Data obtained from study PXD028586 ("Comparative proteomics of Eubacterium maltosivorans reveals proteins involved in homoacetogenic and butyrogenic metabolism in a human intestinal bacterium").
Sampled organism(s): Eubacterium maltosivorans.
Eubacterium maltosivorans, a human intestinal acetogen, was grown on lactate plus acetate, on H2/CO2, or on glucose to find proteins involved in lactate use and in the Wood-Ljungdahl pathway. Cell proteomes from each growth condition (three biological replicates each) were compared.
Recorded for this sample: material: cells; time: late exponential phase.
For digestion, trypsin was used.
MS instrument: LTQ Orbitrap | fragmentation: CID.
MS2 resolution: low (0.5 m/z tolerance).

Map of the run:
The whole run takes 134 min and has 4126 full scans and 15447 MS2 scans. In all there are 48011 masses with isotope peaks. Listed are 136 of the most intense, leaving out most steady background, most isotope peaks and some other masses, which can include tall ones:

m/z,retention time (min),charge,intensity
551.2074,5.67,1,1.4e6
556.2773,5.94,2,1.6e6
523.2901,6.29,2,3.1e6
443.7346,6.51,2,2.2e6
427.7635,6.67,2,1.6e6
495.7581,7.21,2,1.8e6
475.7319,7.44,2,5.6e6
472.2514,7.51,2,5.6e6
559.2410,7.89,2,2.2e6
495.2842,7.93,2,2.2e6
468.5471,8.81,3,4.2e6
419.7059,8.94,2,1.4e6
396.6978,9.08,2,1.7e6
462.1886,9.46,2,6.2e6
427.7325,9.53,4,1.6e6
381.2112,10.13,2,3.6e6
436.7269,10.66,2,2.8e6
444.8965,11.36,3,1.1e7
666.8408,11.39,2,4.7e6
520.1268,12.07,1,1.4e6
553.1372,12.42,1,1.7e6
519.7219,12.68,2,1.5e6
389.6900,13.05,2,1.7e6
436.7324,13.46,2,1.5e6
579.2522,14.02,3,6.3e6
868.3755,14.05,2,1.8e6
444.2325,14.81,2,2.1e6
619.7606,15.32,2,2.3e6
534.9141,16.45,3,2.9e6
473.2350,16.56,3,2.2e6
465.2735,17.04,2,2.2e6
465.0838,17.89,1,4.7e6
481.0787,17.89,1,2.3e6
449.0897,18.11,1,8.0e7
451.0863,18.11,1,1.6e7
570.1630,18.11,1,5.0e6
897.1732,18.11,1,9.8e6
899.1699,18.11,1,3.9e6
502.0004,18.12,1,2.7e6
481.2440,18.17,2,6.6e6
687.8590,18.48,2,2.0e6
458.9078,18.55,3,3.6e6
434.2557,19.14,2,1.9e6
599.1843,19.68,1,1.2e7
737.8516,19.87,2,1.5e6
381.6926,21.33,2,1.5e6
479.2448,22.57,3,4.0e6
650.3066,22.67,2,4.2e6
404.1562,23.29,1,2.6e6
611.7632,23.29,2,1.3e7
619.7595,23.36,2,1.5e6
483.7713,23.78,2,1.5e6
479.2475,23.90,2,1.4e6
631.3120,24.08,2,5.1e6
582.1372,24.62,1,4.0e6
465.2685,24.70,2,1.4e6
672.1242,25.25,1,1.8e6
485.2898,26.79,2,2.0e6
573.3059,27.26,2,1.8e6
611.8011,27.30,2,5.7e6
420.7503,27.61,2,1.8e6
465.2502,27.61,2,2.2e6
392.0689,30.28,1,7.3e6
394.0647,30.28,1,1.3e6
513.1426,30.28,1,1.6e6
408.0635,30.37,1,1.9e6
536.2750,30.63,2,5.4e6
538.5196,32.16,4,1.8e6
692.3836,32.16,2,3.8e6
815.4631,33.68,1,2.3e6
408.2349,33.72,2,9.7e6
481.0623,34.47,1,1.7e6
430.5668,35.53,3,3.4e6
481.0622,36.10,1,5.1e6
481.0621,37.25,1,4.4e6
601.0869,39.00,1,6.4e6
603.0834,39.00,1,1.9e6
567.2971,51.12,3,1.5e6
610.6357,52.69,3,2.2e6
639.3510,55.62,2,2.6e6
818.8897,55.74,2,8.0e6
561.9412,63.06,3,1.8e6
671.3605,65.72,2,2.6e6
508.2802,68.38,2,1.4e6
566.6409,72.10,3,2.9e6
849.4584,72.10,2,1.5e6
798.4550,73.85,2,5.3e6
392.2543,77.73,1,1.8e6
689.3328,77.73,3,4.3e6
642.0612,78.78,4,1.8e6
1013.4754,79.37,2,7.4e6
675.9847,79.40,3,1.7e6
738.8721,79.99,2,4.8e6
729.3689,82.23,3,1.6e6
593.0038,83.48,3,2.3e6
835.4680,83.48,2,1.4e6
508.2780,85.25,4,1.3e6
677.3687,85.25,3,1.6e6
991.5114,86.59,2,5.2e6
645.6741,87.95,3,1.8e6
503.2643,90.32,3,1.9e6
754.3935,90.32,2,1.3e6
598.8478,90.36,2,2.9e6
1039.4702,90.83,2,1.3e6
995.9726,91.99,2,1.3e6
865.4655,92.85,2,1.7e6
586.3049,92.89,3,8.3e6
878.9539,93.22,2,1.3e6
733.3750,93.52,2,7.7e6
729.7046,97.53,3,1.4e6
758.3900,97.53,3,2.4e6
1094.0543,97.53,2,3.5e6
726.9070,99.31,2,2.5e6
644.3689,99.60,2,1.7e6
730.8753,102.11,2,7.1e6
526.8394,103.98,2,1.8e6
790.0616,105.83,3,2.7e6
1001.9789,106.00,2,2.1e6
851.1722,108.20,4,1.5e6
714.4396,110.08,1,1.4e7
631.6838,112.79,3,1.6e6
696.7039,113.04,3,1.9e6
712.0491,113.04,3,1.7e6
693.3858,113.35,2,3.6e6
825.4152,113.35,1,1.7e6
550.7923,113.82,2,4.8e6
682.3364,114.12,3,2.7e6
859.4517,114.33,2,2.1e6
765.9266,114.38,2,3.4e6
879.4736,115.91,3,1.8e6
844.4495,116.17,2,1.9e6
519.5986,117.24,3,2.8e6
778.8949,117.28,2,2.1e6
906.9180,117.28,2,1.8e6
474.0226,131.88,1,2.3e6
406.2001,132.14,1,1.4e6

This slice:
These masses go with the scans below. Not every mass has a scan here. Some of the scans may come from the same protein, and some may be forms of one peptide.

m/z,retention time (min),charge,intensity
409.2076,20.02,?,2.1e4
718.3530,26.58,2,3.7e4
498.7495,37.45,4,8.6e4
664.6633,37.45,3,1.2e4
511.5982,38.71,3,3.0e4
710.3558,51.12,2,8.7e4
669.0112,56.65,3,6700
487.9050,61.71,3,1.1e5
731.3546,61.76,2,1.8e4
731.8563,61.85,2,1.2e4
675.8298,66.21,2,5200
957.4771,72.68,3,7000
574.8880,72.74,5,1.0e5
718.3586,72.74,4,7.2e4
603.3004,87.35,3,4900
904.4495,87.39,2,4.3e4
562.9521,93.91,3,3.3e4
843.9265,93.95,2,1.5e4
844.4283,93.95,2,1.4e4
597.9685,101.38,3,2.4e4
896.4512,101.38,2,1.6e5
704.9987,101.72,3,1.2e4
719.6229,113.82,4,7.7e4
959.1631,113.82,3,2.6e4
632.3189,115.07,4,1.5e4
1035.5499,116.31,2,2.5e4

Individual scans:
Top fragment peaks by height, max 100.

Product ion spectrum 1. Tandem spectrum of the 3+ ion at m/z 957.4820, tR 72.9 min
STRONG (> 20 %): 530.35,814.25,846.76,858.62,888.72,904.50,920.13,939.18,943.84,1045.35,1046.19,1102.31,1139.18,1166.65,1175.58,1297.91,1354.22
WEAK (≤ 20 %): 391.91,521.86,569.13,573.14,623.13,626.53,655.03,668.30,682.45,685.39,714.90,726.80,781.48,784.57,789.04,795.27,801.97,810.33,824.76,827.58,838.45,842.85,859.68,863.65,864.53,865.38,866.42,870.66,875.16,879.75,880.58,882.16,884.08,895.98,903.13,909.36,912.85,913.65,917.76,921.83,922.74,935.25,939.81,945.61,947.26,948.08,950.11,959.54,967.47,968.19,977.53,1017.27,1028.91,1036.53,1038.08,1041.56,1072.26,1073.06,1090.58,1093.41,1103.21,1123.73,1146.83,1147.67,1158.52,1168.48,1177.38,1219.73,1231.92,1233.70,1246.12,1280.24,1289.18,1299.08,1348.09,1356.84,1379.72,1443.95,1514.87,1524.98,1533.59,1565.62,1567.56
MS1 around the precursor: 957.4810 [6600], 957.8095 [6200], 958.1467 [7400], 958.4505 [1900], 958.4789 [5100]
Assignment: IYDEFLGEPGGHKAHELLHTTYSQK (0.99)
Protein: Ferredoxin (CPZ25_017175, A0A4V1GME3)
Matched peaks: 864.53 [y7], 977.53 [y8], 1090.58 [y9], 1219.73 [y10], 1356.84 [y11], 1017.27 [y18²⁺], 1045.35 [y19²⁺], 1102.31 [y20²⁺], 1175.58 [y21²⁺], 1297.91 [y23²⁺], 920.13 [y24³⁺], 668.30 [b5], 781.48 [b6], 838.45 [b7], 967.47 [b8], 1514.87 [b14], 959.54 [y8-H2O], 1246.12 [b22-H2O²⁺], 1036.53 [a9 or y19-H2O²⁺]

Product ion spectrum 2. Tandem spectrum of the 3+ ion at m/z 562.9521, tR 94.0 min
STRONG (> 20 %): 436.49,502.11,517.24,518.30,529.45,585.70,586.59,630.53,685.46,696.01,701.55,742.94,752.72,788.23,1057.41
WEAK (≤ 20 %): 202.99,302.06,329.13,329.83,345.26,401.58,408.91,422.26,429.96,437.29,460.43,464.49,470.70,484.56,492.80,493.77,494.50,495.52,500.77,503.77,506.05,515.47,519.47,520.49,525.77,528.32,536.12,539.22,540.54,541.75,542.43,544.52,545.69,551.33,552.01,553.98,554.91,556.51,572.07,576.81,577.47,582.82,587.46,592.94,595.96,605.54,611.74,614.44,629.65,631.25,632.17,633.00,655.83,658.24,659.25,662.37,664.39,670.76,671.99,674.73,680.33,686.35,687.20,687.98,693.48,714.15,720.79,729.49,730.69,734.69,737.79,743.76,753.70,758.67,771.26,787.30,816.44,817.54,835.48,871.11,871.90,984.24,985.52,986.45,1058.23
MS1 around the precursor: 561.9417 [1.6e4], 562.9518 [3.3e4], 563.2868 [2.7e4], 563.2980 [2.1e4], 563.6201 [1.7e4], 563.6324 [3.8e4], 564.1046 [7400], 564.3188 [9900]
Assignment: SDINRVWDALGDPTK (0.99)
Protein: Ferredoxin (CPZ25_017175, A0A4V1GME3)
Matched peaks: 345.26 [y3], 460.43 [y4], 517.24 [y5], 630.53 [y6], 701.55 [y7], 816.44 [y8], 502.11 [y9²⁺], 629.65 [y11²⁺], 742.94 [y13²⁺], 685.46 [b6], 436.49 [b7²⁺], 986.45 [b8], 493.77 [b8²⁺], 1057.41 [b9], 529.45 [b9²⁺], 585.70 [b10²⁺], 614.44 [b11²⁺], 671.99 [b12²⁺], 518.30 [y5 13C], 817.54 [y8 13C], 1058.23 [b9 13C]

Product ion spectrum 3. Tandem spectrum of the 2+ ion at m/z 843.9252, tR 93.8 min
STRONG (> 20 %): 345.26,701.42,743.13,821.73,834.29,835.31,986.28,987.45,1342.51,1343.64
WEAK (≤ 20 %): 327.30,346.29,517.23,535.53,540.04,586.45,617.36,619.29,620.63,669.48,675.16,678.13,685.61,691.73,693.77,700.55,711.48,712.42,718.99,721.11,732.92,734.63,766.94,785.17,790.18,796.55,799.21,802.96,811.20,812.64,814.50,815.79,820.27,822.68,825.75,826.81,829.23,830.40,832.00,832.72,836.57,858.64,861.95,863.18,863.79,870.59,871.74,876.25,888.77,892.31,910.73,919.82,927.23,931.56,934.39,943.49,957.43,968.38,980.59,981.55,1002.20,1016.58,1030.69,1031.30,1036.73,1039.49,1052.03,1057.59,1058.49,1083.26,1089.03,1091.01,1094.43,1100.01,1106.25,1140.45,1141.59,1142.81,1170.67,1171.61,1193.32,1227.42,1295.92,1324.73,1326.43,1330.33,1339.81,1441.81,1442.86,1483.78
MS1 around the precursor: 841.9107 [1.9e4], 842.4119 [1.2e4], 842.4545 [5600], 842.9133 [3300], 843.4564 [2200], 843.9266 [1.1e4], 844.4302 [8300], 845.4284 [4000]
Same neutral mass as scan 2, in a different charge state and at about the same time. Shared peaks include scan 2's b6, b8, b9, y3, y5, y7 and y13²⁺.
Assignment: SDINRVWDALGDPTK (0.99)
Protein: Ferredoxin (CPZ25_017175, A0A4V1GME3)
Matched peaks: 345.26 [y3], 517.23 [y5], 701.42 [y7], 743.13 [y13²⁺], 586.45 [b5], 685.61 [b6], 986.28 [b8], 1057.59 [b9], 1170.67 [b10], 1227.42 [b11], 1342.51 [b12], 327.30 [y3-H2O], 1039.49 [b9-H2O], 1324.73 [b12-H2O], 835.31 [p-H2O²⁺], 987.45 [b8 13C], 1171.61 [b10 13C], 1343.64 [b12 13C]

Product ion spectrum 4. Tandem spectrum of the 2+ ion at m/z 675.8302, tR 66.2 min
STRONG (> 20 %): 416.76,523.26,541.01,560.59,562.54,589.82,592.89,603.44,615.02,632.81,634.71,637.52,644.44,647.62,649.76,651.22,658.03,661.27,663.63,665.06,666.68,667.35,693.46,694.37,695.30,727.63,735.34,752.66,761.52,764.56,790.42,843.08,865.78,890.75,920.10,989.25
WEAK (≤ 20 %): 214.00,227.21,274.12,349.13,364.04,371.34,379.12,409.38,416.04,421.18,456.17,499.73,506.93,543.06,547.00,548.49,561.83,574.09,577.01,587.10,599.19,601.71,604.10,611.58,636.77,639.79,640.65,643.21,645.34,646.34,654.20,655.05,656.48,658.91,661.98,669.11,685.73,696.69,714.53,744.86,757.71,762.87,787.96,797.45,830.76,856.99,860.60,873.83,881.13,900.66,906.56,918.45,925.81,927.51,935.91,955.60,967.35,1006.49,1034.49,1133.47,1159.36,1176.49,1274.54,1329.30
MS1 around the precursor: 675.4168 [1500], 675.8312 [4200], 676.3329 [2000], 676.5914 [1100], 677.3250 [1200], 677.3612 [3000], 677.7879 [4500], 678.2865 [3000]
Assignment: DIQEIDYEAVR (0.70)
Protein: Ferredoxin (CPZ25_017175, A0A4V1GME3), if the peptide is right
Matched peaks: 274.12 [y2], 637.52 [y5], 752.66 [y6], 599.19 [b5], 714.53 [b6], 1006.49 [b8], 1176.49 [b10], 666.68 [p-H2O²⁺]

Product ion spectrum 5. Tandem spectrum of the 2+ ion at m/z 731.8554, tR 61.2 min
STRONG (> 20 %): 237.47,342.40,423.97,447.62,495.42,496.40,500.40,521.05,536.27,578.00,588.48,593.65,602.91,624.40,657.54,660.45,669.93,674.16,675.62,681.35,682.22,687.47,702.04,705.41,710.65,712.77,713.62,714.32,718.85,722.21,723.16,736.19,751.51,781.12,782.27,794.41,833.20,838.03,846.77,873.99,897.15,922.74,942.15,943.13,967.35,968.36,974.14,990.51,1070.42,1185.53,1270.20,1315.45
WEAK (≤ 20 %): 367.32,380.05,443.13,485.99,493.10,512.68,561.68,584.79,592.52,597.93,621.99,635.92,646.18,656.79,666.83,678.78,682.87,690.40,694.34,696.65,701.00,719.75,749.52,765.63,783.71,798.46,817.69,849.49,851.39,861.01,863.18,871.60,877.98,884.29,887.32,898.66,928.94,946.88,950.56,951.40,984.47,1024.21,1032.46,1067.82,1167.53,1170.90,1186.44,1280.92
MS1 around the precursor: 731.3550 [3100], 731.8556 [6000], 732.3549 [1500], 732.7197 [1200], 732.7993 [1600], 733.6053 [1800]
Assignment: IYDEFLGEPGGHK at M+1 (0.99)
Protein: Ferredoxin (CPZ25_017175, A0A4V1GME3)
Matched peaks: 495.42 [y5], 624.40 [y6], 681.35 [y7], 794.41 [y8], 1070.42 [y10], 1185.53 [y11], 593.65 [y11²⁺], 521.05 [b4], 781.12 [b6], 967.35 [b8], 1315.45 [b12], 1167.53 [y11-H2O], 493.10 [a4], 722.21 [p-H2O²⁺], 723.16 [p-NH3²⁺], 496.40 [y5 13C], 682.22 [y7 13C], 968.36 [b8 13C], 1186.44 [y11 13C]

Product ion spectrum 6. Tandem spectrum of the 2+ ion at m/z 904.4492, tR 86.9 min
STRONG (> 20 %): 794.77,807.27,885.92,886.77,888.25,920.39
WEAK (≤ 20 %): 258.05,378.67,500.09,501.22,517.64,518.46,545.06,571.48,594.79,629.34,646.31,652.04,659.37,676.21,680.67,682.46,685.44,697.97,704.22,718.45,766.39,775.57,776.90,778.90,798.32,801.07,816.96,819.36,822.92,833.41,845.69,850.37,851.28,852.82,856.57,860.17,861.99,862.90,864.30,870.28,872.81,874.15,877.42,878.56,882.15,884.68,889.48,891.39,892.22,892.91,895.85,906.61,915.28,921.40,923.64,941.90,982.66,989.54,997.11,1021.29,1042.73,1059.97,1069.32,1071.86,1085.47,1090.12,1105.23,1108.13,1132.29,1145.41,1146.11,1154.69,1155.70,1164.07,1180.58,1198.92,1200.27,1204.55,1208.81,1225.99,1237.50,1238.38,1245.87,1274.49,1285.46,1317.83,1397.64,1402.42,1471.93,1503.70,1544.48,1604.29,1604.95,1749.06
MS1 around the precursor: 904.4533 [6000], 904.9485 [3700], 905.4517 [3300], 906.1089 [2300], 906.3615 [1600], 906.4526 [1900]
Assignment: AALGEEFGLPM[+15.9949]GTNVTGK (0.99)
Protein: Ferredoxin (CPZ25_017175, A0A4V1GME3)
Matched peaks: 676.21 [y7], 920.39 [y9], 1237.50 [y12], 776.90 [y15²⁺], 833.41 [y16²⁺], 718.45 [b7], 888.25 [b9], 1132.29 [b11], 1503.70 [b15], 1604.95 [b16], 501.22 [y5-NH3], 659.37 [y7-NH3], 870.28 [b9-H2O], 921.40 [y9 13C], 1238.38 [y12 13C]

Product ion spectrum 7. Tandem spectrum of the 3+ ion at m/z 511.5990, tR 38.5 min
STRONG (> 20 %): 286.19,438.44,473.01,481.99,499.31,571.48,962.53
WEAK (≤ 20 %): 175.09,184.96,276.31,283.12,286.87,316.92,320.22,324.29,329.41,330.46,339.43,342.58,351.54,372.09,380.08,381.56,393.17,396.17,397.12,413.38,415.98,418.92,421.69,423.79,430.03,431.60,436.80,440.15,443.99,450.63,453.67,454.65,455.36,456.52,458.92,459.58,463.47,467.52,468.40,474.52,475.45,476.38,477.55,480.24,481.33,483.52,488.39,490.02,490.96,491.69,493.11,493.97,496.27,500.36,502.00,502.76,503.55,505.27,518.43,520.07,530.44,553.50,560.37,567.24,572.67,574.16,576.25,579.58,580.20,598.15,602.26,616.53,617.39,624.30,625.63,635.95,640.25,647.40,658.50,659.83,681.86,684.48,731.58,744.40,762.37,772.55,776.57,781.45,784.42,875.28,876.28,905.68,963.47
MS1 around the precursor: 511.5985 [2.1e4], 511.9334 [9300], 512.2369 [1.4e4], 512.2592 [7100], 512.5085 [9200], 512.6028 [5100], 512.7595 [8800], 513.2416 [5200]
Assignment: SGHHIDDLSPSIVR (0.99)
Protein: Ferredoxin (CPZ25_017175, A0A4V1GME3)
Matched peaks: 474.52 [y4], 571.48 [y5], 286.19 [y5²⁺], 658.50 [y6], 647.40 [b6], 762.37 [b7], 438.44 [b8²⁺], 962.53 [b9], 481.99 [b9²⁺], 473.01 [b9-H2O²⁺], 475.45 [y4 13C], 572.67 [y5 13C], 963.47 [b9 13C]

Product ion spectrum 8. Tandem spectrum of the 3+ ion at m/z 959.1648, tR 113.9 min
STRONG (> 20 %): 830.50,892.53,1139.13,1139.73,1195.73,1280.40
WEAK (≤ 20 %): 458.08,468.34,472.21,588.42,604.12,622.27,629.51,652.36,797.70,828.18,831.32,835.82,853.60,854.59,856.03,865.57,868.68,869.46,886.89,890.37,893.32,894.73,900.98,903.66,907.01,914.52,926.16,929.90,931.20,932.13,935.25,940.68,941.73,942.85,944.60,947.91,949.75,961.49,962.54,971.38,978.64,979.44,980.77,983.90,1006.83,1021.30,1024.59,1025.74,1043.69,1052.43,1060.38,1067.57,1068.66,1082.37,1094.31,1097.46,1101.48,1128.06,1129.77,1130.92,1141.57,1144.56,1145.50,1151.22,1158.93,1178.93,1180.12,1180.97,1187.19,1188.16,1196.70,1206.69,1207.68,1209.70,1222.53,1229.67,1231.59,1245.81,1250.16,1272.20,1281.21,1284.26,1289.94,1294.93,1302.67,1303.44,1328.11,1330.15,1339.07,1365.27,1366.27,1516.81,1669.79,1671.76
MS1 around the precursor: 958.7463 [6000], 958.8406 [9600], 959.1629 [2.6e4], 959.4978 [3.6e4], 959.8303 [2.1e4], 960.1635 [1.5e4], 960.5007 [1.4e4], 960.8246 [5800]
Assignment: TVADVLNDKDIQEIDYEAVRGVDGLK (0.90)
Protein: Ferredoxin (CPZ25_017175, A0A4V1GME3)
Matched peaks: 588.42 [y6], 914.52 [y9], 1043.69 [y10], 1206.69 [y11], 604.12 [y11²⁺], 1024.59 [y18²⁺], 1139.13 [y20²⁺], 1195.73 [y21²⁺], 830.50 [y22³⁺], 1302.67 [y23²⁺], 892.53 [y24³⁺], 1669.79 [b15], 1144.56 [b20²⁺], 1280.40 [b23²⁺], 1365.27 [b25²⁺], 468.34 [b5-H2O], 1207.68 [y11 13C]

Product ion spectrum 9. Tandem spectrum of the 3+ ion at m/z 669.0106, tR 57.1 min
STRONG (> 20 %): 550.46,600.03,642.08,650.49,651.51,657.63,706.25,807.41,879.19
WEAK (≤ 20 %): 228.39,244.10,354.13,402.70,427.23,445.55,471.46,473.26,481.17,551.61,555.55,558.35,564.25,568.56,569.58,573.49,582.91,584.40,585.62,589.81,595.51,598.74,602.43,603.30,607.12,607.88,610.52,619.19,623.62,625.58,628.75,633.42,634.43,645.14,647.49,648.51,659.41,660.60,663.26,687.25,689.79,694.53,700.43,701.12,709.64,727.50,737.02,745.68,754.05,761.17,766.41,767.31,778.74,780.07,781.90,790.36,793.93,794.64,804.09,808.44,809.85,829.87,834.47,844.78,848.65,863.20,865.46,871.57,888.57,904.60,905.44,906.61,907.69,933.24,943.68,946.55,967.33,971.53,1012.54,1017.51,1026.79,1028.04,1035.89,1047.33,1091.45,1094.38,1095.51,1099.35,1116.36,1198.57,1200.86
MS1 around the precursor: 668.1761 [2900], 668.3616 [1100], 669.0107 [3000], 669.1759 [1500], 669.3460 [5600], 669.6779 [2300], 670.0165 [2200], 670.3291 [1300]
Assignment: GVDGLKTAEVEVTPDM[+15.9949]TVK (0.80)
Protein: Ferredoxin (CPZ25_017175, A0A4V1GME3), if the peptide is right
Matched peaks: 706.25 [y6], 807.41 [y7], 906.61 [y8], 550.46 [b11²⁺], 1198.57 [b12], 600.03 [b12²⁺], 650.49 [b13²⁺], 790.36 [y7-NH3], 427.23 [b9-H2O²⁺], 244.10 [a3], 663.26 [p-H2O³⁺], 808.44 [y7 13C], 907.69 [y8 13C]

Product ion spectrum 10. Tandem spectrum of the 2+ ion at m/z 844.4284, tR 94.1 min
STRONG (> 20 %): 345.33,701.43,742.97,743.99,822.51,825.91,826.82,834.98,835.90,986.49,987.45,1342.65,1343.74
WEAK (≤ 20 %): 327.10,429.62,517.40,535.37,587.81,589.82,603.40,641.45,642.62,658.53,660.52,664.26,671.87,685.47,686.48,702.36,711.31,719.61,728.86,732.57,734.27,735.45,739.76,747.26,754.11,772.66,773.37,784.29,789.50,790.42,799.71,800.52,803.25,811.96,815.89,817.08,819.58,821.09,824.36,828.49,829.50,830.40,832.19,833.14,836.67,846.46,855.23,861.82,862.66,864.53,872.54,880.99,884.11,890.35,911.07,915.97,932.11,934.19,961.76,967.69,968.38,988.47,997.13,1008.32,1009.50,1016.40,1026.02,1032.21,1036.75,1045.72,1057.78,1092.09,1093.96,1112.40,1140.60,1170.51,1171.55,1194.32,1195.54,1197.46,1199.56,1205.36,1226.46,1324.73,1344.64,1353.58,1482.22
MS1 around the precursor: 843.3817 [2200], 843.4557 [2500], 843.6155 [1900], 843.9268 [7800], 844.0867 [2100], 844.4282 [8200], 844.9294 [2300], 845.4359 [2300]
Assignment: SDINRVWDALGDPTK at M+1 (0.99)
Protein: Ferredoxin (CPZ25_017175, A0A4V1GME3)
Matched peaks: 345.33 [y3], 517.40 [y5], 701.43 [y7], 742.97 [y13²⁺], 685.47 [b6], 986.49 [b8], 1170.51 [b10], 1342.65 [b12], 1324.73 [b12-H2O], 834.98 [p-H2O²⁺], 702.36 [y7 13C], 987.45 [b8 13C], 1171.55 [b10 13C], 1343.74 [b12 13C]

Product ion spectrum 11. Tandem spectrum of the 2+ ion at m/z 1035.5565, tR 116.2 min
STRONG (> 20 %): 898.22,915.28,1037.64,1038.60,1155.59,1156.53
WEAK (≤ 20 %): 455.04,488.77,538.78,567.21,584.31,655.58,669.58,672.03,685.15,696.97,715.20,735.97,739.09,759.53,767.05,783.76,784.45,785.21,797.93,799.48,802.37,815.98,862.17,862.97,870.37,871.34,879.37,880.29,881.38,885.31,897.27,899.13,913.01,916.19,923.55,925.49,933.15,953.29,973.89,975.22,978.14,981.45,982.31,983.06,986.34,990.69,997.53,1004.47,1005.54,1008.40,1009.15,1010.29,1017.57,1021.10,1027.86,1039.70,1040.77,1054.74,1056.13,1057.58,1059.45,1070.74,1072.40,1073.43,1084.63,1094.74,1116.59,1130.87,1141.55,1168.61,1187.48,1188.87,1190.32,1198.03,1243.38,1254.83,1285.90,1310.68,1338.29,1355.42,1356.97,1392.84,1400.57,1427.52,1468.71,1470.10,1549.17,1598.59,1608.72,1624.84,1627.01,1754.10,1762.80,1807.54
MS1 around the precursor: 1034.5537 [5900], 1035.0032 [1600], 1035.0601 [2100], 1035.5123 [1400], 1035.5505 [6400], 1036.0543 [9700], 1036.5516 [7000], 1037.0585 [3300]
Assignment: INNMEITVPEGITVLEAAR (0.99)
Protein: Ferredoxin (CPZ25_017175, A0A4V1GME3)
Matched peaks: 759.53 [y7], 1155.59 [y11], 1468.71 [y14], 715.20 [b6], 915.28 [b8], 1141.55 [b10], 1624.84 [b15], 897.27 [b8-H2O], 898.22 [b8-NH3], 899.13 [b8-NH3 13C], 916.19 [b8 13C], 1156.53 [y11 13C]

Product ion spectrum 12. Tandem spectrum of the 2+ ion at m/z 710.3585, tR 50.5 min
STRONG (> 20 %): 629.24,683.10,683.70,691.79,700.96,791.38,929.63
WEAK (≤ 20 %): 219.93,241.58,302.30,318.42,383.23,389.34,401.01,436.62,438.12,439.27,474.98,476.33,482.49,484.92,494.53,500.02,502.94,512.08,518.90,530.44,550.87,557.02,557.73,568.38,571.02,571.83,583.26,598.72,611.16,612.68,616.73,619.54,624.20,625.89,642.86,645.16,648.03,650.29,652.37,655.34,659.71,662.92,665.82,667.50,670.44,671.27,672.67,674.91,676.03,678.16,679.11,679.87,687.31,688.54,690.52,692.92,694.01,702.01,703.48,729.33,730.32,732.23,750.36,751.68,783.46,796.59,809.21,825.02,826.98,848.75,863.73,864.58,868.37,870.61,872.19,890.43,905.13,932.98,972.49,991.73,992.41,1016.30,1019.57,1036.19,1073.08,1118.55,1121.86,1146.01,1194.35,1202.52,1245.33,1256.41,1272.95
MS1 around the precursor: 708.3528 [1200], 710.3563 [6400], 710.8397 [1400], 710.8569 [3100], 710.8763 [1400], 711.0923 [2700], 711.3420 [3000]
Assignment: TAEVEVTPDMTVK (0.99)
Protein: Ferredoxin (CPZ25_017175, A0A4V1GME3)
Matched peaks: 690.52 [y6], 791.38 [y7], 890.43 [y8], 1019.57 [y9], 1118.55 [y10], 302.30 [b3], 530.44 [b5], 629.24 [b6], 730.32 [b7], 550.87 [y10-H2O²⁺], 383.23 [b4-H2O], 611.16 [b6-H2O], 700.96 [p-H2O²⁺]

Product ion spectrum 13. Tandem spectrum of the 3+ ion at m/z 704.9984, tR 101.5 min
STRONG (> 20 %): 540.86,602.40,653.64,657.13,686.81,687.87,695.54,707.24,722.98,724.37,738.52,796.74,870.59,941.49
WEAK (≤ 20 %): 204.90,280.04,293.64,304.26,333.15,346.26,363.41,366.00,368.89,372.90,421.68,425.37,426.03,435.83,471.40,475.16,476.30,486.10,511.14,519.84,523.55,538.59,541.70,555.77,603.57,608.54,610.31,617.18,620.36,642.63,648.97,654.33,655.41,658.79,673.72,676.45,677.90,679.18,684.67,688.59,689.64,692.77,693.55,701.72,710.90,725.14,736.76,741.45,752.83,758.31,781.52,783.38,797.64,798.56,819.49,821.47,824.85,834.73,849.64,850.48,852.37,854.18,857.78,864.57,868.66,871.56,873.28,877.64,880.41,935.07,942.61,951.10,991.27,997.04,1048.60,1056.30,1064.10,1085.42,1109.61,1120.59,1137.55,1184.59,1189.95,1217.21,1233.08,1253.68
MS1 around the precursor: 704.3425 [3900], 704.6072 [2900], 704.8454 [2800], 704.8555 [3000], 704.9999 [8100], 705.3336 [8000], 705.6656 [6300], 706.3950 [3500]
Assignment: MIETYYPEMIPHLSSC[+71.0371]K (0.90)
Protein: Ferredoxin (CPZ25_017175, A0A4V1GME3)
Matched peaks: 657.13 [y11²⁺], 738.52 [y12²⁺], 870.59 [y14²⁺], 935.07 [y15²⁺], 475.16 [b4], 620.36 [b5-H2O], 783.38 [b6-H2O], 880.41 [b7-H2O], 346.26 [a3], 610.31 [a5], 608.54 [y10²⁺ or y5], 476.30 [b4 13C]

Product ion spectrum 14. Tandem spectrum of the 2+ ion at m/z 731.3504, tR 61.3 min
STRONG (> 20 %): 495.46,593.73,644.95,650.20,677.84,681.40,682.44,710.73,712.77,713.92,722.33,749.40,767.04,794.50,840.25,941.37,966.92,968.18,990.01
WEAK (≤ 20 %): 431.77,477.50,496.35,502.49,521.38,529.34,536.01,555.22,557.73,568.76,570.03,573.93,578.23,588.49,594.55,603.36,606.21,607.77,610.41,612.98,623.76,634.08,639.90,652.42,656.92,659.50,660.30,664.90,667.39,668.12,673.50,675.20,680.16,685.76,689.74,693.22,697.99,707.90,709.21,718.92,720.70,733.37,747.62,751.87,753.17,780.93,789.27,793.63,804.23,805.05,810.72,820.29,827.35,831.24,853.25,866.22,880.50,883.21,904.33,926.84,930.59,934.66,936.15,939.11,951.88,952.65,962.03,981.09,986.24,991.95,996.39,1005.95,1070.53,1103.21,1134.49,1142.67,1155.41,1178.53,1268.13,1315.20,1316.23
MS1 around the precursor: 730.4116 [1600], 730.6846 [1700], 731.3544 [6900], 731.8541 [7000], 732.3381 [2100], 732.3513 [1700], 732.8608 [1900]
Assignment: IYDEFLGEPGGHK (0.99)
Protein: Ferredoxin (CPZ25_017175, A0A4V1GME3)
Matched peaks: 495.46 [y5], 681.40 [y7], 794.50 [y8], 941.37 [y9], 1070.53 [y10], 536.01 [y10²⁺], 593.73 [y11²⁺], 521.38 [b4], 1178.53 [b11], 606.21 [y6-H2O], 650.20 [b5-H2O], 722.33 [p-H2O²⁺], 496.35 [y5 13C], 682.44 [y7 13C]

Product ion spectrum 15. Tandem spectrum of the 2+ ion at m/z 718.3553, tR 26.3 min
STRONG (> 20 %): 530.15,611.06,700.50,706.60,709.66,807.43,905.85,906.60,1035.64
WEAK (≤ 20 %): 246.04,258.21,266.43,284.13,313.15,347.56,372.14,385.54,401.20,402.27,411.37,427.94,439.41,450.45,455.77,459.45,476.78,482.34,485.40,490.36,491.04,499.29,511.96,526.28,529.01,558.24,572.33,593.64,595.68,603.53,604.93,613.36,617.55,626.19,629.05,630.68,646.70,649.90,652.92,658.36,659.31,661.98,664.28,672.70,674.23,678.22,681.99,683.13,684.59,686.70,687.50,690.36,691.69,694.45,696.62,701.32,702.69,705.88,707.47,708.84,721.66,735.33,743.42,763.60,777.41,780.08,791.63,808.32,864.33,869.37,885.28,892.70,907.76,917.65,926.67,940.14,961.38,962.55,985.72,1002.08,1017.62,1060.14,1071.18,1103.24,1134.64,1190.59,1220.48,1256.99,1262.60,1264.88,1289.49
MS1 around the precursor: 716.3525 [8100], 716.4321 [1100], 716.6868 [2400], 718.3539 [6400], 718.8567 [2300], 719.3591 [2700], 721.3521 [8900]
Against scan 12, this peptide measures about 15.99 Da heavier. Recurring here: that scan's b5. Shifted by that mass: scan 12's y6 to 706.60, y7 to 807.43, y8 to 906.60, y9 to 1035.64, y10 to 1134.64.
Assignment: TAEVEVTPDM[+15.9949]TVK (0.99)
Protein: Ferredoxin (CPZ25_017175, A0A4V1GME3)
Matched peaks: 706.60 [y6], 807.43 [y7], 906.60 [y8], 1035.64 [y9], 1134.64 [y10], 401.20 [b4], 530.15 [b5], 1190.59 [b11], 1017.62 [y9-H2O], 284.13 [b3-H2O], 709.66 [p-H2O²⁺], 707.47 [y6 13C], 808.32 [y7 13C], 907.76 [y8 13C]

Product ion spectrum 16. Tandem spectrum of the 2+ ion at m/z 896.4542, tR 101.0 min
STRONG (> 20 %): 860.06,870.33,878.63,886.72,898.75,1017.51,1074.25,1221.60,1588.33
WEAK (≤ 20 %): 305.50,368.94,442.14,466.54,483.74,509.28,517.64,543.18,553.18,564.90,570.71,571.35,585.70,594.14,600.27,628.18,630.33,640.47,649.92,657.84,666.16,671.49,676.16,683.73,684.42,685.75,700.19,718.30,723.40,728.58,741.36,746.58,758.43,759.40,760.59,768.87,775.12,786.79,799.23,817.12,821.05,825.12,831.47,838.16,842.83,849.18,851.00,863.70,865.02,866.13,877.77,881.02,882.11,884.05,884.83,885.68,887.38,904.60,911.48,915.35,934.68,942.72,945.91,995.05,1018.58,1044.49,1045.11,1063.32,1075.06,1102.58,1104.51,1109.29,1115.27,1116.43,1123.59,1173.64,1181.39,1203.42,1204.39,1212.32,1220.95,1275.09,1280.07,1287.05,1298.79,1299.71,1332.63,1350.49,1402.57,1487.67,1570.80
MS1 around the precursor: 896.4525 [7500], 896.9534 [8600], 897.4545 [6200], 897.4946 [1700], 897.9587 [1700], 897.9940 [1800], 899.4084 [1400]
Against scan 6, the neutral mass is about 15.99 Da lighter. The peaks in common include scan 6's b7 and y7. Shifted by that mass, divided by the ion's charge: that scan's b11 to 1116.43, b15 to 1487.67, y9 to 904.60, y12 to 1221.60, y15²⁺ to 768.87.
Assignment: AALGEEFGLPMGTNVTGK (0.99)
Protein: Ferredoxin (CPZ25_017175, A0A4V1GME3)
Matched peaks: 676.16 [y7], 904.60 [y9], 1017.51 [y10], 509.28 [y10²⁺], 1074.25 [y11], 1221.60 [y12], 1350.49 [y13], 768.87 [y15²⁺], 442.14 [b5], 571.35 [b6], 718.30 [b7], 775.12 [b8], 1116.43 [b11], 1173.64 [b12], 1487.67 [b15], 1332.63 [y13-H2O], 553.18 [b6-H2O], 700.19 [b7-H2O], 870.33 [b9-H2O], 1570.80 [b16-H2O], 543.18 [a6], 1018.58 [y10 13C], 1075.06 [y11 13C]

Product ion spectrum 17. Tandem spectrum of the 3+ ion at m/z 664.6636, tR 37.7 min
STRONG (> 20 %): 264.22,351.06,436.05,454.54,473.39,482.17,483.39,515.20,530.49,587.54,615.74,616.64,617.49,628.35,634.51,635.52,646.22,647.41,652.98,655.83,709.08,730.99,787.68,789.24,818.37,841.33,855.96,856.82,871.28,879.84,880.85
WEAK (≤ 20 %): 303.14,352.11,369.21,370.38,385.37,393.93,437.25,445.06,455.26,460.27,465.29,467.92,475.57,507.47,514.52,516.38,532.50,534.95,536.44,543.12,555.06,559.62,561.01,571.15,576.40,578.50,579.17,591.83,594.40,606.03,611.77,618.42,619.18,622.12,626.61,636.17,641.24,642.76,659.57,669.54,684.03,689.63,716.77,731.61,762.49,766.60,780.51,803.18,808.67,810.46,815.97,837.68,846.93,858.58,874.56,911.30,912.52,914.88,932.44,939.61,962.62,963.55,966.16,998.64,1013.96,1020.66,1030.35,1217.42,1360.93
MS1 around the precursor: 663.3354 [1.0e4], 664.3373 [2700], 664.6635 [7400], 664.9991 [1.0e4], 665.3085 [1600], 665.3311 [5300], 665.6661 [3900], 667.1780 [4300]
Assignment: SGHHIDDLSPSIVRDESK (0.99)
Protein: Ferredoxin (CPZ25_017175, A0A4V1GME3)
Matched peaks: 634.51 [y5], 559.62 [y10²⁺], 615.74 [y11²⁺], 730.99 [y13²⁺], 787.68 [y14²⁺], 855.96 [y15²⁺], 762.49 [b7], 482.17 [b9²⁺], 530.49 [b10²⁺], 879.84 [b16²⁺]

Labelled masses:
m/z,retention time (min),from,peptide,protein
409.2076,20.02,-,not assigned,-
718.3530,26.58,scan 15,TAEVEVTPDM[+15.9949]TVK,Ferredoxin (A0A4V1GME3)
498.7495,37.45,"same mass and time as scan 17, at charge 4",SGHHIDDLSPSIVRDESK,Ferredoxin (A0A4V1GME3)
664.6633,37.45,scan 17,SGHHIDDLSPSIVRDESK,Ferredoxin (A0A4V1GME3)
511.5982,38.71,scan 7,SGHHIDDLSPSIVR,Ferredoxin (A0A4V1GME3)
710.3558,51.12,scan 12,TAEVEVTPDMTVK,Ferredoxin (A0A4V1GME3)
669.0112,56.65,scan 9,GVDGLKTAEVEVTPDM[+15.9949]TVK (uncertain),"Ferredoxin (A0A4V1GME3), if the peptide is right"
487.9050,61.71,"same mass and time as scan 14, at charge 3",IYDEFLGEPGGHK,Ferredoxin (A0A4V1GME3)
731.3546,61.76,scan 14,IYDEFLGEPGGHK,Ferredoxin (A0A4V1GME3)
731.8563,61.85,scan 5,IYDEFLGEPGGHK at M+1,Ferredoxin (A0A4V1GME3)
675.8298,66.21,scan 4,DIQEIDYEAVR (uncertain),"Ferredoxin (A0A4V1GME3), if the peptide is right"
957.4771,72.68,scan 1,IYDEFLGEPGGHKAHELLHTTYSQK,Ferredoxin (A0A4V1GME3)
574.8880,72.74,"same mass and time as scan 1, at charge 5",IYDEFLGEPGGHKAHELLHTTYSQK,Ferredoxin (A0A4V1GME3)
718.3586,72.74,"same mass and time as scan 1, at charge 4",IYDEFLGEPGGHKAHELLHTTYSQK,Ferredoxin (A0A4V1GME3)
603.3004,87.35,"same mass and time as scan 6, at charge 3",AALGEEFGLPM[+15.9949]GTNVTGK,Ferredoxin (A0A4V1GME3)
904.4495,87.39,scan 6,AALGEEFGLPM[+15.9949]GTNVTGK,Ferredoxin (A0A4V1GME3)
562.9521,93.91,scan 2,SDINRVWDALGDPTK,Ferredoxin (A0A4V1GME3)
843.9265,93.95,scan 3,SDINRVWDALGDPTK,Ferredoxin (A0A4V1GME3)
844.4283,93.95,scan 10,SDINRVWDALGDPTK at M+1,Ferredoxin (A0A4V1GME3)
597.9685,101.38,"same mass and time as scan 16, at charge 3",AALGEEFGLPMGTNVTGK,Ferredoxin (A0A4V1GME3)
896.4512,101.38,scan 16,AALGEEFGLPMGTNVTGK,Ferredoxin (A0A4V1GME3)
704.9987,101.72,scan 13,MIETYYPEMIPHLSSC[+71.0371]K,Ferredoxin (A0A4V1GME3)
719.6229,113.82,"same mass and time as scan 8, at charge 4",TVADVLNDKDIQEIDYEAVRGVDGLK,Ferredoxin (A0A4V1GME3)
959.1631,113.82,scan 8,TVADVLNDKDIQEIDYEAVRGVDGLK,Ferredoxin (A0A4V1GME3)
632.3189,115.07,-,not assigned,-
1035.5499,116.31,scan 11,INNMEITVPEGITVLEAAR,Ferredoxin (A0A4V1GME3)

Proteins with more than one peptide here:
- Scans 1, 2, 3, 5, 6, 7, 8, 10, 11, 12, 13, 14, 15, 16 and 17: 10 peptides of Ferredoxin (CPZ25_017175, A0A4V1GME3). These scans cover residues 10-28, 132-149, 212-226, 238-255, 309-325, 433-471 and 556-580 of its 583 residues. Scans 4 and 9 may belong here too.